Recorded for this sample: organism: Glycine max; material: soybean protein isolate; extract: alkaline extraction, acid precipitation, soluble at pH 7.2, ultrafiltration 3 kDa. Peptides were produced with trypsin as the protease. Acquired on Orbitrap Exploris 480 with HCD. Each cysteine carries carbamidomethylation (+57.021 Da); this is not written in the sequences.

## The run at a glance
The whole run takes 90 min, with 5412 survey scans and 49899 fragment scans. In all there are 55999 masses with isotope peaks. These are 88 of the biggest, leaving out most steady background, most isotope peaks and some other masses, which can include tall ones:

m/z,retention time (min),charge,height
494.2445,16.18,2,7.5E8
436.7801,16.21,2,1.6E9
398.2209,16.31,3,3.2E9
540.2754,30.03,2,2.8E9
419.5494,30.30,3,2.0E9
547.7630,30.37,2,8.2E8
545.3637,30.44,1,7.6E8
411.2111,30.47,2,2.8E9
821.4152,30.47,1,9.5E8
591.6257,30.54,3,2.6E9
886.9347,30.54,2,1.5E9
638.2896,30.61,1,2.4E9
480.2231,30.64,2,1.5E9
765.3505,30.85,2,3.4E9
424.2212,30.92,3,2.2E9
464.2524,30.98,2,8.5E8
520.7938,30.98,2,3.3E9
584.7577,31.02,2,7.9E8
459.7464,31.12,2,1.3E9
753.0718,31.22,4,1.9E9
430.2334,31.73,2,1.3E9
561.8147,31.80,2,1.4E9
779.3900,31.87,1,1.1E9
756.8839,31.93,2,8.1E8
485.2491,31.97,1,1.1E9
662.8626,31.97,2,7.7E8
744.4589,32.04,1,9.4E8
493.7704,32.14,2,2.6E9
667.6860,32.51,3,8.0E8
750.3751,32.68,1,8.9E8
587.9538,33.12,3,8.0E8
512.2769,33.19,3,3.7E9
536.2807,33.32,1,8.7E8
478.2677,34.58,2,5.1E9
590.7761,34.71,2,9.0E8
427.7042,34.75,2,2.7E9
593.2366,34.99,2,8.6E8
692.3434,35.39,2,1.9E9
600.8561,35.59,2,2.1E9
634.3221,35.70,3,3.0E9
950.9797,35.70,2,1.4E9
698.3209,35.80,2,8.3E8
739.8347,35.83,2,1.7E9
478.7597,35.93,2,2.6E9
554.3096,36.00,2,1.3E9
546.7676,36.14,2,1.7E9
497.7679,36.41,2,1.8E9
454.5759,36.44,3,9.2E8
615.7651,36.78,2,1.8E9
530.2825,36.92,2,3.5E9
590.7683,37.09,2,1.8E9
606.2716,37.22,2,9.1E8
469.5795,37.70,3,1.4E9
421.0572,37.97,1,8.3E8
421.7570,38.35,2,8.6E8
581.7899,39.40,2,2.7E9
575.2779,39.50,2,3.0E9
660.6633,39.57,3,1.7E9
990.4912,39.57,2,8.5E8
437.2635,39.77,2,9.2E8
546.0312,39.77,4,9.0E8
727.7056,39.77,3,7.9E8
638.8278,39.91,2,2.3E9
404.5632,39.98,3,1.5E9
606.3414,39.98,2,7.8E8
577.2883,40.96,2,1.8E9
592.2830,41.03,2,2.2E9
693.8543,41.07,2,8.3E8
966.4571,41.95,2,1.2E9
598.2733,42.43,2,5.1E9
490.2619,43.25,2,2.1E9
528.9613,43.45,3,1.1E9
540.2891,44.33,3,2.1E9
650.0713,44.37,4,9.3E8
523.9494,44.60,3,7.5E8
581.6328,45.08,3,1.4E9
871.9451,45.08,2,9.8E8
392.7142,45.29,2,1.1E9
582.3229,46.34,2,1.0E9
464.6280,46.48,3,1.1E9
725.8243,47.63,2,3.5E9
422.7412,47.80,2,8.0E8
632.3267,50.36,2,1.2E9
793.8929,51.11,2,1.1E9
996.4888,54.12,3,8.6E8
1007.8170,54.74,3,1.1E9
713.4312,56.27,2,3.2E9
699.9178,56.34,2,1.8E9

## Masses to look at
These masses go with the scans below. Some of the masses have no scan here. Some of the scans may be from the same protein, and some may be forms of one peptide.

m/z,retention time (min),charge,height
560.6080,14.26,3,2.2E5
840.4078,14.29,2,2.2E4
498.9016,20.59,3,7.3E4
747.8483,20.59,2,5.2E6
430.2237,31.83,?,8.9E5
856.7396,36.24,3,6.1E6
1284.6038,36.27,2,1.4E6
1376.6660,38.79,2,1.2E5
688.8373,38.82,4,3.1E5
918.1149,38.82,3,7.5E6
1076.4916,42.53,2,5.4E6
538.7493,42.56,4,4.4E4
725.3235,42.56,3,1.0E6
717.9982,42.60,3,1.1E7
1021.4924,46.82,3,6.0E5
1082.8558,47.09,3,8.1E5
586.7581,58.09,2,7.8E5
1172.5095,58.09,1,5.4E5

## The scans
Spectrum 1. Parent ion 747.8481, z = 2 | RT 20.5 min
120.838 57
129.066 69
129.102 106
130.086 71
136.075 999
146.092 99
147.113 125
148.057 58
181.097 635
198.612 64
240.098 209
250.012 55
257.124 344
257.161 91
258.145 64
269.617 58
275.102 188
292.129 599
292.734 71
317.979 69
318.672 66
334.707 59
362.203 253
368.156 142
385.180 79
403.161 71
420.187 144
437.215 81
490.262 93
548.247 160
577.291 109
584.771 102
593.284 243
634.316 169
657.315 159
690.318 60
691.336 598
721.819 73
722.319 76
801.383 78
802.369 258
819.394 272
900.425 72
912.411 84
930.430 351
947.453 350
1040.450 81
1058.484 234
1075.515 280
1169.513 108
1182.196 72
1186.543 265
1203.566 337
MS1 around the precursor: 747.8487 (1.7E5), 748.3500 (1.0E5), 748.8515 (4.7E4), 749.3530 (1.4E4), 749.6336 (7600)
Plausible peptides:
  YQQQQQGGSQSQK: 99%
Protein: Glycinin G2 (GY2, P04405)
Fragment annotation: {"y1-H2O": 129.102, "y1-NH3": 130.086, "imm. Y": 136.075, "y1": 147.113, "int. QQ": 257.124, "y2-H2O": 257.161, "y2-NH3": 258.145, "b2-NH3": 275.102, "b2": 292.129, "y3": 362.203, "int. QQQ": 385.180, "b3-NH3": 403.161, "b3": 420.187, "y4": 490.262, "b4": 548.247, "y5": 577.291, "y11-H2O++": 593.284, "y6": 634.316, "y12-H2O++": 657.315, "y7": 691.336, "y8-H2O": 801.383, "y8-NH3": 802.369, "y8": 819.394, "y9-NH3": 930.430, "y9": 947.453, "y10-NH3": 1058.484, "y10": 1075.515, "y11-NH3": 1186.543, "y11": 1203.566}

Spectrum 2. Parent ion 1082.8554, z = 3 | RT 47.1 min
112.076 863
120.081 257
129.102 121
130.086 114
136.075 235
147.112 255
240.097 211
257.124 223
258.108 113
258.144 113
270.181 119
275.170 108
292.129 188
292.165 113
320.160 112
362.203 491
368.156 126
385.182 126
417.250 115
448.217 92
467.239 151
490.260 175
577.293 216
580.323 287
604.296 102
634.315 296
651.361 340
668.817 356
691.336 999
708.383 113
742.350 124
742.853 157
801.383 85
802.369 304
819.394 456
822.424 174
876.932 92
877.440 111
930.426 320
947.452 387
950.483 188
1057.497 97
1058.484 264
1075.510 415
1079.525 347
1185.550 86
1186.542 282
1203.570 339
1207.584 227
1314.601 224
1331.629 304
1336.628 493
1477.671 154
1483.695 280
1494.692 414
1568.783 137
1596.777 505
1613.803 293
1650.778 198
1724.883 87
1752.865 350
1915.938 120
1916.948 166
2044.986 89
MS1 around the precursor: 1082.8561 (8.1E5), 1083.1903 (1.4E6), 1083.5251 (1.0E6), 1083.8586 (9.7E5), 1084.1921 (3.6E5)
Relative to scan 1, this peptide measures about 1751.86 Da heavier. The peaks in common include that scan's y4, y5, y6, y7, y8, y9, y10 and y11.
Plausible peptides:
  RFYLAGNQEQEFLK(fo)YQQQQQGGSQSQK: 90%
Protein: Glycinin G2 (GY2, P04405)
Fragment annotation: {"imm. F": 120.081, "y1-H2O": 129.102, "y1-NH3": 130.086, "imm. Y": 136.075, "y1": 147.112, "int. QE-H2O": 240.097, "int. QQ": 257.124, "int. QE": 258.108, "y2-NH3": 258.144, "int. LK(fo)": 270.181, "y2": 275.170, "int. YQ": 292.129, "int. K(fo)Y-CO": 292.165, "int. K(fo)Y": 320.160, "y3": 362.203, "int. QQQ": 385.182, "int. FLK(fo)": 417.250, "int. K(fo)YQ": 448.217, "b3": 467.239, "y4": 490.260, "y5": 577.293, "b4": 580.323, "b10++": 604.296, "y6": 634.315, "b5": 651.361, "b11++": 668.817, "y7": 691.336, "b6": 708.383, "b12++": 742.350, "b12++ 13C": 742.853, "y8-H2O": 801.383, "y8-NH3": 802.369, "y8": 819.394, "b7": 822.424, "b14++": 876.932, "b14++ 13C": 877.440, "y9-NH3": 930.426, "y9": 947.452, "b8": 950.483, "y10-H2O": 1057.497, "y10-NH3": 1058.484, "y10": 1075.510, "b9": 1079.525, "y11-H2O": 1185.550, "y11-NH3": 1186.542, "y11": 1203.570, "b10": 1207.584, "y12-NH3": 1314.601, "y12": 1331.629, "b11": 1336.628, "y13-NH3": 1477.671, "b12": 1483.695, "y13": 1494.692, "a13": 1568.783, "b13": 1596.777, "y14": 1650.778, "a14": 1724.883, "b14": 1752.865, "b15": 1915.938, "b15 13C": 1916.948}

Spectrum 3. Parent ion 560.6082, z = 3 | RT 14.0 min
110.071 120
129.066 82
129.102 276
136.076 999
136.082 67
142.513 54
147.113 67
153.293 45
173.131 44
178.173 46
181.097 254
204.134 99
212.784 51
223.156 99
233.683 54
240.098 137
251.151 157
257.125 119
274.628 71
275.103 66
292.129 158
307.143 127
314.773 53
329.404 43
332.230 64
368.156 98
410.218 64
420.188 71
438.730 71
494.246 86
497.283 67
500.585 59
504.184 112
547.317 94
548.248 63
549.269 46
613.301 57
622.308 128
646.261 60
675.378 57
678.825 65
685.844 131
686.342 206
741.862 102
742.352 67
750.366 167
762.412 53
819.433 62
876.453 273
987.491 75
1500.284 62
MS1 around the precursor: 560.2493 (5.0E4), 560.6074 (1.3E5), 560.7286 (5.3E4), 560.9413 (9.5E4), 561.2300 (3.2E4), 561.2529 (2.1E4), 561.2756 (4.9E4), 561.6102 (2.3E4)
Against scan 1, this peptide measures about 185.12 Da heavier. The peaks in common include scan 1's b2, b3, b4 and y1. Shifted by that mass: that scan's y3 to 547.317 (y5 here), y4 to 675.378 (y6 here), y5 to 762.412 (y7 here), y6 to 819.433 (y8 here), y7 to 876.453 (y9 here).
Plausible peptides:
  YQQQQQGGSQSQKGK: 99%
Protein: Glycinin G2 (GY2, P04405)
Fragment annotation: {"y1-H2O": 129.102, "imm. Y": 136.076, "y1": 147.113, "y2": 204.134, "int. QQ": 257.125, "b2-NH3": 275.103, "b2": 292.129, "y3": 332.230, "y8++": 410.218, "b3": 420.188, "y9++": 438.730, "y10-NH3++": 494.246, "y5": 547.317, "b4": 548.248, "y12-NH3++": 622.308, "y6": 675.378, "y13-H2O++": 685.844, "y13-H2O++ 13C": 686.342, "y14-NH3++": 750.366, "y7": 762.412, "y8": 819.433, "y9": 876.453, "y10-NH3": 987.491}

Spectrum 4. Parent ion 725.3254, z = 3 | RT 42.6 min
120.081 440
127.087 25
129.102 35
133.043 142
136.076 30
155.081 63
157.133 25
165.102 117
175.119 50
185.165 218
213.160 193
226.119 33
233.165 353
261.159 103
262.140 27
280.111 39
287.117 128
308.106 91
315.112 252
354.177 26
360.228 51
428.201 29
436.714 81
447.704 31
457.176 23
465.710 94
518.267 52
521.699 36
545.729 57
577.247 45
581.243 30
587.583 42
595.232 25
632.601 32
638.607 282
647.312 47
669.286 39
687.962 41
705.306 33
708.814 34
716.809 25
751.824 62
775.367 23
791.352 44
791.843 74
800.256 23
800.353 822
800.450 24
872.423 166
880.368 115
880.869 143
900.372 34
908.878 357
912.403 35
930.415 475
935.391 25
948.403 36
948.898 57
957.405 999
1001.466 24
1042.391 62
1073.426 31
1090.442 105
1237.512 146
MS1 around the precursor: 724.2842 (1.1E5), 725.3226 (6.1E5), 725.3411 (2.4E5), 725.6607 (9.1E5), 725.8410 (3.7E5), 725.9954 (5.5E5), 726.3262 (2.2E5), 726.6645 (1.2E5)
Plausible peptides:
  IFPGCPSTYQEPQESQQR with a sodium ion in place of a proton (+21.982 Da); the site is not settled: 90%
Protein: Glycinin G2 (GY2, P04405)
Fragment annotation: {"imm. F": 120.081, "int. PG-CO": 127.087, "imm. C(cam)": 133.043, "imm. Y": 136.076, "int. PG": 155.081, "y1": 175.119, "int. PQ": 226.119, "a2": 233.165, "b2": 261.159, "int. PGC": 315.112, "y7-NH3++": 428.201, "y7++": 436.714, "y4": 518.267, "y16+++": 638.607, "y5": 647.312, "y12++": 751.824, "y6": 775.367, "y13-H2O++": 791.352, "y13-NH3++": 791.843, "y13++": 800.353, "y7": 872.423, "y14++": 880.368, "y14++ 13C": 880.869, "y15-NH3++": 900.372, "y15++": 908.878, "y16-H2O++": 948.403, "y16-NH3++": 948.898, "y16++": 957.405}

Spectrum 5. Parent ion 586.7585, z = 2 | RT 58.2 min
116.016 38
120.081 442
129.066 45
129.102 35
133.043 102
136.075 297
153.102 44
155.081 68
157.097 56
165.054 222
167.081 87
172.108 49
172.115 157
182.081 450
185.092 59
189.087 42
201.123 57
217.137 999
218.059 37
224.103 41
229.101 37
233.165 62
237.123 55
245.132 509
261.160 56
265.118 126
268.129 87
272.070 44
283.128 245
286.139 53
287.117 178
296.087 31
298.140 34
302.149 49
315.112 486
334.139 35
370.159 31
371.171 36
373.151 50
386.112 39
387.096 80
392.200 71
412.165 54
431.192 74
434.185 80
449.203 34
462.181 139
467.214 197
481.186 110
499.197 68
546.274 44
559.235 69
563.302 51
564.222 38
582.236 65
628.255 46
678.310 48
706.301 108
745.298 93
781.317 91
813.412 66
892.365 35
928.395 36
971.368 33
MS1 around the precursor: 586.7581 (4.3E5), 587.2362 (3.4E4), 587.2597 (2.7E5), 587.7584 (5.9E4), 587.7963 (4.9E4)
Plausible peptides:
  MIFPGCPSTY: 99%
Protein: Glycinin G2 (GY2, P04405)
Fragment annotation: {"imm. F": 120.081, "imm. C(cam)": 133.043, "imm. Y": 136.075, "int. PG": 155.081, "int. PS-CO": 157.097, "int. PS-H2O": 167.081, "y1": 182.081, "int. PS": 185.092, "int. ST": 189.087, "a2": 217.137, "int. GC": 218.059, "int. IF-CO": 233.165, "b2": 245.132, "int. IF": 261.160, "y2-H2O": 265.118, "int. PST-H2O": 268.129, "y2": 283.128, "int. PST": 286.139, "int. FPG": 302.149, "int. PGC": 315.112, "y3": 370.159, "b3": 392.200, "int. PGCP": 412.165, "y4-H2O": 449.203, "int. FPGC": 462.181, "y4": 467.214, "int. PGCPS": 499.197, "b5": 546.274, "a6": 678.310, "b6": 706.301, "y7": 781.317}

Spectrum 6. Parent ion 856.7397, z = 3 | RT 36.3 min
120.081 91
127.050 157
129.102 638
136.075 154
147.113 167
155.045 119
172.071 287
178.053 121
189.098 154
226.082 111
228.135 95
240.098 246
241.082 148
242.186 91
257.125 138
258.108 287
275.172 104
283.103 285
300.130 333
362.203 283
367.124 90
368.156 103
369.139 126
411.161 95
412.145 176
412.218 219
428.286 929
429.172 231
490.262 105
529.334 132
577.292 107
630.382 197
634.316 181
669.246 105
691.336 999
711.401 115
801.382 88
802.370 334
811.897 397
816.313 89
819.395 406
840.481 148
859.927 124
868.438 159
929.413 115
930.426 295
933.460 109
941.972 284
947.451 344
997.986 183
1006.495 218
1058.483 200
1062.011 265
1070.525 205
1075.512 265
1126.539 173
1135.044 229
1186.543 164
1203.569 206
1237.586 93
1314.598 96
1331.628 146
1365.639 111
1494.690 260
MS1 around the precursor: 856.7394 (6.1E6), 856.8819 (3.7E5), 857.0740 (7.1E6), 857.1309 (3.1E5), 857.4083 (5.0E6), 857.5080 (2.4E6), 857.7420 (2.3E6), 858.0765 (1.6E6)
Compared with scan 1, the neutral mass is about 1073.52 Da heavier. Recurring here: scan 1's y4, y5, y6, y7, y8, y9, y10 and y11. Shifted by that mass: scan 1's b2 to 1365.639 (b11 here).
Plausible peptides:
  GNQEQEFLKYQQQQQGGSQSQK: 99%
Protein: Glycinin G2 (GY2, P04405)
Fragment annotation: {"imm. F": 120.081, "y1-H2O": 129.102, "imm. Y": 136.075, "y1": 147.113, "b2-NH3": 155.045, "b2": 172.071, "int. QE-H2O": 240.098, "int. LK": 242.186, "int. QQ": 257.125, "int. QE": 258.108, "y2": 275.172, "b3-NH3": 283.103, "b3": 300.130, "y3": 362.203, "b4-H2O": 411.161, "b4-NH3": 412.145, "b4": 429.172, "y4": 490.262, "y5": 577.292, "y6": 634.316, "b6-NH3": 669.246, "y7": 691.336, "y8-H2O": 801.382, "y8-NH3": 802.370, "y14++": 811.897, "b7-NH3": 816.313, "y8": 819.395, "y15-NH3++": 859.927, "y15++": 868.438, "y9-NH3": 930.426, "y16-NH3++": 933.460, "y16++": 941.972, "y9": 947.451, "y17-NH3++": 997.986, "y17++": 1006.495, "y10-NH3": 1058.483, "y18-NH3++": 1062.011, "y18++": 1070.525, "y10": 1075.512, "y19-NH3++": 1126.539, "y19++": 1135.044, "y11-NH3": 1186.543, "y11": 1203.569, "b10": 1237.586, "y12-NH3": 1314.598, "y12": 1331.628, "b11": 1365.639, "y13": 1494.690}

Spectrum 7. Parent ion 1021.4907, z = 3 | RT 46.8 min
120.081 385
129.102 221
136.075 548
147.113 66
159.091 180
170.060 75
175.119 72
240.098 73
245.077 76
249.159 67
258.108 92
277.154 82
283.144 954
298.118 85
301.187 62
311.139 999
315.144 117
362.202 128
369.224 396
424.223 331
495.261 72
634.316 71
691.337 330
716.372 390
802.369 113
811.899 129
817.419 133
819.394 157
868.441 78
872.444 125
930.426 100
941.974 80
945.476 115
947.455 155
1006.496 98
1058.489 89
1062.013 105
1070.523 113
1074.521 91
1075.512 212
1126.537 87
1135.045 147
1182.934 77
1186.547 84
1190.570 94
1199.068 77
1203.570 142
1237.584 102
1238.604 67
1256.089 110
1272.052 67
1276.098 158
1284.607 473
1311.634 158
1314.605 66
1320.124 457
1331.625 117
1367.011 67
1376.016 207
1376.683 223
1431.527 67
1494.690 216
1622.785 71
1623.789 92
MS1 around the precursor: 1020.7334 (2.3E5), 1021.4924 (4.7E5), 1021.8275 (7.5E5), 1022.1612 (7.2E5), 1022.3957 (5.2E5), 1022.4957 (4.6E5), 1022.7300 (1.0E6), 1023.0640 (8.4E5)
Compared with scan 6, this peptide measures about 494.25 Da heavier. The peaks in common include that scan's y12, y13, y14++, y15++, y16++, y17++, y18++ and y19++.
Plausible peptides:
  FYLAGNQEQEFLKYQQQQQGGSQSQK: 99%
Protein: Glycinin G2 (GY2, P04405)
Fragment annotation: {"imm. F": 120.081, "y1-H2O": 129.102, "imm. Y": 136.075, "y1": 147.113, "int. QE-H2O": 240.098, "int. YL-CO": 249.159, "int. QE": 258.108, "int. YL": 277.154, "a2": 283.144, "b2": 311.139, "y3": 362.202, "b3": 424.223, "b4": 495.261, "y6": 634.316, "y7": 691.337, "y8-NH3": 802.369, "y14++": 811.899, "y8": 819.394, "y15++": 868.441, "y9-NH3": 930.426, "y16++": 941.974, "y9": 947.455, "y17++": 1006.496, "y18-NH3++": 1062.013, "y18++": 1070.523, "y10": 1075.512, "y19-NH3++": 1126.537, "y19++": 1135.045, "y20-NH3++": 1190.570, "y20++": 1199.068, "y11": 1203.570, "y21++": 1256.089, "y22-NH3++": 1276.098, "y22++": 1284.607, "y12-NH3": 1314.605, "y23++": 1320.124, "y12": 1331.625, "y13": 1494.690, "y14": 1622.785, "y14 13C": 1623.789}

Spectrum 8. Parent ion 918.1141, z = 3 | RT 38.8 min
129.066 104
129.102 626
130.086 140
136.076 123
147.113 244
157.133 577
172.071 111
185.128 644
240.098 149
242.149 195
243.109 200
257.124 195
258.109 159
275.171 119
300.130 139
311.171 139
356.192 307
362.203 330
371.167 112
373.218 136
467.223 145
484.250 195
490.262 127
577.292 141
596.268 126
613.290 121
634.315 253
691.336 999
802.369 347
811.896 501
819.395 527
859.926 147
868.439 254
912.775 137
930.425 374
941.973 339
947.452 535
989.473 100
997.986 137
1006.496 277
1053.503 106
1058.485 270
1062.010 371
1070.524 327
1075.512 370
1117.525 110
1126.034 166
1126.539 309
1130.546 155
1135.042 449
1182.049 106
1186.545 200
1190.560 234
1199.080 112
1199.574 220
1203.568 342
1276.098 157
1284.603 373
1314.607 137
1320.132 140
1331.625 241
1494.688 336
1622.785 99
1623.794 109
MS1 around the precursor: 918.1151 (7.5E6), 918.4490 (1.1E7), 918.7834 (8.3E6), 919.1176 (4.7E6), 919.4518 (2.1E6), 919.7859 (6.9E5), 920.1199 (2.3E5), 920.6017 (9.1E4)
Compared with scan 6, this peptide measures about 184.12 Da heavier. Shared peaks include that scan's y12, y13, y14++, y15++, y16++, y17++, y18++ and y19++. Moved by the same mass: scan 6's b2 to 356.192 (b4 here), b3 to 484.250 (b5 here), b4 to 613.290 (b6 here).
Plausible peptides:
  LAGNQEQEFLKYQQQQQGGSQSQK: 99%
Protein: Glycinin G2 (GY2, P04405)
Fragment annotation: {"int. AG": 129.066, "y1-H2O": 129.102, "y1-NH3": 130.086, "imm. Y": 136.076, "y1": 147.113, "a2": 157.133, "int. GN": 172.071, "b2": 185.128, "int. QE-H2O": 240.098, "b3": 242.149, "int. NQ": 243.109, "int. QQ": 257.124, "int. QE": 258.109, "y2": 275.171, "int. GNQ": 300.130, "b4": 356.192, "y3": 362.203, "int. AGNQ": 371.167, "b5-NH3": 467.223, "b5": 484.250, "y4": 490.262, "y5": 577.292, "b6-NH3": 596.268, "b6": 613.290, "y6": 634.315, "y7": 691.336, "y8-NH3": 802.369, "y14++": 811.896, "y8": 819.395, "y15-NH3++": 859.926, "y15++": 868.439, "y9-NH3": 930.425, "y16++": 941.973, "y9": 947.452, "y17-NH3++": 997.986, "y17++": 1006.496, "y10-NH3": 1058.485, "y18-NH3++": 1062.010, "y18++": 1070.524, "y10": 1075.512, "y19-H2O++": 1126.034, "y19-NH3++": 1126.539, "b10": 1130.546, "y19++": 1135.042, "y11-NH3": 1186.545, "y20-NH3++": 1190.560, "y20++": 1199.080, "y20++ 13C": 1199.574, "y11": 1203.568, "y22-NH3++": 1276.098, "y22++": 1284.603, "y12-NH3": 1314.607, "y23++": 1320.132, "y12": 1331.625, "y13": 1494.688, "y14": 1622.785, "y14 13C": 1623.794}

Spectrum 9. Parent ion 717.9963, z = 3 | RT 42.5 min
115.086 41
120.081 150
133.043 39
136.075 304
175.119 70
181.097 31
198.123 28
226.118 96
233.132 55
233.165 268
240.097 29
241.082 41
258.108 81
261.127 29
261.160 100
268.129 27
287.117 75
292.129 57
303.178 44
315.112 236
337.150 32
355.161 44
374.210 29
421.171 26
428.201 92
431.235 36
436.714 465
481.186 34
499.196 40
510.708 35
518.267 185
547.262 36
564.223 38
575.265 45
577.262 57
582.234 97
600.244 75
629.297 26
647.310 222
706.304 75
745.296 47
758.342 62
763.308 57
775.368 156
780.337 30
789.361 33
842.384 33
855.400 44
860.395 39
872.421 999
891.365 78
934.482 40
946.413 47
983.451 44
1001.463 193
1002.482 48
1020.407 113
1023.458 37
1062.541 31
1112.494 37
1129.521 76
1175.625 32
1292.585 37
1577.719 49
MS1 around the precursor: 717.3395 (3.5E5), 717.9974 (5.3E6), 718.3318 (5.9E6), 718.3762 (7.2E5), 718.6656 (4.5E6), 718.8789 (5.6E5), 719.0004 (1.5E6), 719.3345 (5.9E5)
Against scan 4, this peptide measures about 21.99 Da lighter. Shared peaks include scan 4's b2, y1, y4, y5, y6, y7 and y7++. Moved by the same mass, divided by the ion's charge: that scan's y13++ to 789.361, y16++ to 946.413.
Plausible peptides:
  IFPGCPSTYQEPQESQQR: 99%
Protein: Glycinin G2 (GY2, P04405)
Fragment annotation: {"imm. F": 120.081, "imm. C(cam)": 133.043, "imm. Y": 136.075, "y1": 175.119, "int. PQ-CO": 198.123, "int. PQ": 226.118, "a2": 233.165, "int. QE-H2O": 240.097, "int. QE": 258.108, "b2": 261.160, "int. YQ": 292.129, "y2": 303.178, "int. PGC": 315.112, "int. QEP-H2O": 337.150, "int. QEP": 355.161, "int. YQE": 421.171, "y7-NH3++": 428.201, "y3": 431.235, "y7++": 436.714, "int. PGCPS": 499.196, "y4": 518.267, "b5": 575.265, "int. PSTYQ": 577.262, "int. PGCPST": 600.244, "y5-H2O": 629.297, "y5": 647.310, "int. PSTYQE": 706.304, "y6-NH3": 758.342, "y6": 775.368, "y13++": 789.361, "b8-H2O": 842.384, "y7-NH3": 855.400, "b8": 860.395, "y7": 872.421, "y16++": 946.413, "y8-H2O": 983.451, "y8": 1001.463, "b9": 1023.458, "y9-NH3": 1112.494, "y9": 1129.521, "y10": 1292.585, "y13": 1577.719}

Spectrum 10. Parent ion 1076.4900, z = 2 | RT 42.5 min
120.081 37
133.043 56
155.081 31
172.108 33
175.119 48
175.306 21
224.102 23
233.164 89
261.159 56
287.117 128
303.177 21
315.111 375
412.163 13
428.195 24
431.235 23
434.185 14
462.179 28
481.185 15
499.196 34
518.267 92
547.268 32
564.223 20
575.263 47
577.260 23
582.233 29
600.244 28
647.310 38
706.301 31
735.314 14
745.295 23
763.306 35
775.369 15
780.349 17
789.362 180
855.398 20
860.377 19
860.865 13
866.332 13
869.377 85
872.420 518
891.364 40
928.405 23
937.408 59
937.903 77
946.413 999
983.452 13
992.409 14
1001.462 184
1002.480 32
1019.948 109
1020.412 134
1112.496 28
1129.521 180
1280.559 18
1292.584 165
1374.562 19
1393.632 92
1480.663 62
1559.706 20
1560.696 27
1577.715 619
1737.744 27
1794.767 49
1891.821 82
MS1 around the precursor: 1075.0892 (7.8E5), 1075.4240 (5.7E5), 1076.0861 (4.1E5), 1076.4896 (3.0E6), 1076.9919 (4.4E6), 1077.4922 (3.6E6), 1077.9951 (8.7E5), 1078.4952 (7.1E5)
The same neutral mass as scan 9, in a different charge state and at about the same time. Shared peaks include that scan's y6, y7, y8, y9, y10, y13, y13++ and y16++.
Plausible peptides:
  IFPGCPSTYQEPQESQQR: 99%
Protein: Glycinin G2 (GY2, P04405)
Fragment annotation: {"imm. F": 120.081, "imm. C(cam)": 133.043, "int. PG": 155.081, "y1": 175.119, "a2": 233.164, "b2": 261.159, "y2": 303.177, "int. PGC": 315.111, "int. PGCP": 412.163, "y3": 431.235, "int. FPGC": 462.179, "int. PGCPS": 499.196, "y4": 518.267, "a5": 547.268, "b5": 575.263, "int. PSTYQ": 577.260, "int. PGCPST": 600.244, "y5": 647.310, "int. PSTYQE": 706.301, "y6": 775.369, "y13-H2O++": 780.349, "y13++": 789.362, "y7-NH3": 855.398, "y14-H2O++": 860.377, "y14-NH3++": 860.865, "y14++": 869.377, "y7": 872.420, "y16-H2O++": 937.408, "y16-NH3++": 937.903, "y16++": 946.413, "y8-H2O": 983.452, "y8": 1001.462, "y17++": 1019.948, "y9-NH3": 1112.496, "y9": 1129.521, "b11": 1280.559, "y10": 1292.584, "y11": 1393.632, "y12": 1480.663, "y13-H2O": 1559.706, "y13-NH3": 1560.696, "y13": 1577.715, "y14": 1737.744, "y15": 1794.767, "y16": 1891.821}

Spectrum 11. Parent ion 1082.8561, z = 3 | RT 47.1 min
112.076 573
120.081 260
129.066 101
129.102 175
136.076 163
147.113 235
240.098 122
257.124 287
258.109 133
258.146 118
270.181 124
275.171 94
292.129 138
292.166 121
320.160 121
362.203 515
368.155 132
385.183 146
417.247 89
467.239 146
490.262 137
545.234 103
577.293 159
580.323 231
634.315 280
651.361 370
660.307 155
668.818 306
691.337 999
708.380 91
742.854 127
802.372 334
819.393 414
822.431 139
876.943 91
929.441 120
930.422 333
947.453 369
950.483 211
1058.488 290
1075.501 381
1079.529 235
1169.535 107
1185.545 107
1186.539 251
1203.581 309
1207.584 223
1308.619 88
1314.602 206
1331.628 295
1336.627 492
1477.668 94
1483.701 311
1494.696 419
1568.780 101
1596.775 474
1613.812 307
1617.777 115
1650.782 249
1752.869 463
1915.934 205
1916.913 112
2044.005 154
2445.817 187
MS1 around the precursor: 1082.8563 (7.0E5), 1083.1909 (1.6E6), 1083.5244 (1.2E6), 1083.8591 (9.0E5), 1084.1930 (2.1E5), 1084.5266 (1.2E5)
The same precursor as scan 2 and at about the same time. Shared peaks include scan 2's y6, y7, y8, y9, y11, y12, y13 and y14.
Plausible peptides:
  RFYLAGNQEQEFLK(fo)YQQQQQGGSQSQK: 90%
Protein: Glycinin G2 (GY2, P04405)
Fragment annotation: {"imm. F": 120.081, "int. AG": 129.066, "y1-H2O": 129.102, "imm. Y": 136.076, "y1": 147.113, "int. QE-H2O": 240.098, "int. QQ": 257.124, "int. QE": 258.109, "y2-NH3": 258.146, "int. LK(fo)": 270.181, "y2": 275.171, "int. YQ": 292.129, "int. K(fo)Y-CO": 292.166, "int. K(fo)Y": 320.160, "y3": 362.203, "int. QQQ": 385.183, "int. FLK(fo)": 417.247, "b3": 467.239, "y4": 490.262, "y5": 577.293, "b4": 580.323, "y6": 634.315, "b5": 651.361, "b11-NH3++": 660.307, "b11++": 668.818, "y7": 691.337, "b6": 708.380, "y8-NH3": 802.372, "y8": 819.393, "b7": 822.431, "b14++": 876.943, "y9-H2O": 929.441, "y9-NH3": 930.422, "y9": 947.453, "b8": 950.483, "y10-NH3": 1058.488, "b9": 1079.529, "y11-NH3": 1186.539, "y11": 1203.581, "b10": 1207.584, "y12-NH3": 1314.602, "y12": 1331.628, "b11": 1336.627, "y13-NH3": 1477.668, "b12": 1483.701, "y13": 1494.696, "a13": 1568.780, "b13": 1596.775, "y14": 1650.782, "b14": 1752.869, "b15": 1915.934, "b16": 2044.005}

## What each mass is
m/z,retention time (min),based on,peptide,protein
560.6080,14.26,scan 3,YQQQQQGGSQSQKGK,GY2
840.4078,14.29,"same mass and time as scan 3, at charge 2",YQQQQQGGSQSQKGK,GY2
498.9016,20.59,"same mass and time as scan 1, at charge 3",YQQQQQGGSQSQK,GY2
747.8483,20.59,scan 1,YQQQQQGGSQSQK,GY2
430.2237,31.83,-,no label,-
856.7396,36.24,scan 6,GNQEQEFLKYQQQQQGGSQSQK,GY2
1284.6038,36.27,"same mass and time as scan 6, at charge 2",GNQEQEFLKYQQQQQGGSQSQK,GY2
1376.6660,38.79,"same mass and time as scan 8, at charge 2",LAGNQEQEFLKYQQQQQGGSQSQK,GY2
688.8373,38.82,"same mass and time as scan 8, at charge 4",LAGNQEQEFLKYQQQQQGGSQSQK,GY2
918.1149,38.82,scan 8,LAGNQEQEFLKYQQQQQGGSQSQK,GY2
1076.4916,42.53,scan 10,IFPGCPSTYQEPQESQQR,GY2
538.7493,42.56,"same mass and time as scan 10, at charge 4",IFPGCPSTYQEPQESQQR,GY2
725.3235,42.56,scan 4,"IFPGCPSTYQEPQESQQR, carrying a sodium ion in place of a proton (+21.982 Da) at an undetermined site",GY2
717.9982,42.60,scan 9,IFPGCPSTYQEPQESQQR,GY2
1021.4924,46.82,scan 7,FYLAGNQEQEFLKYQQQQQGGSQSQK,GY2
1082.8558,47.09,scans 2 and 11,RFYLAGNQEQEFLK(fo)YQQQQQGGSQSQK,GY2
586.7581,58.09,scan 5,MIFPGCPSTY,GY2
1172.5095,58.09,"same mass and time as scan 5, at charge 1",MIFPGCPSTY,GY2

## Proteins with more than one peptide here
- Scans 1, 2, 3, 4, 5, 6, 7, 8, 9, 10 and 11: 8 peptides of Glycinin G2 (GY2, P04405). These scans cover residues 99-117 and 178-206 of its 485 residues.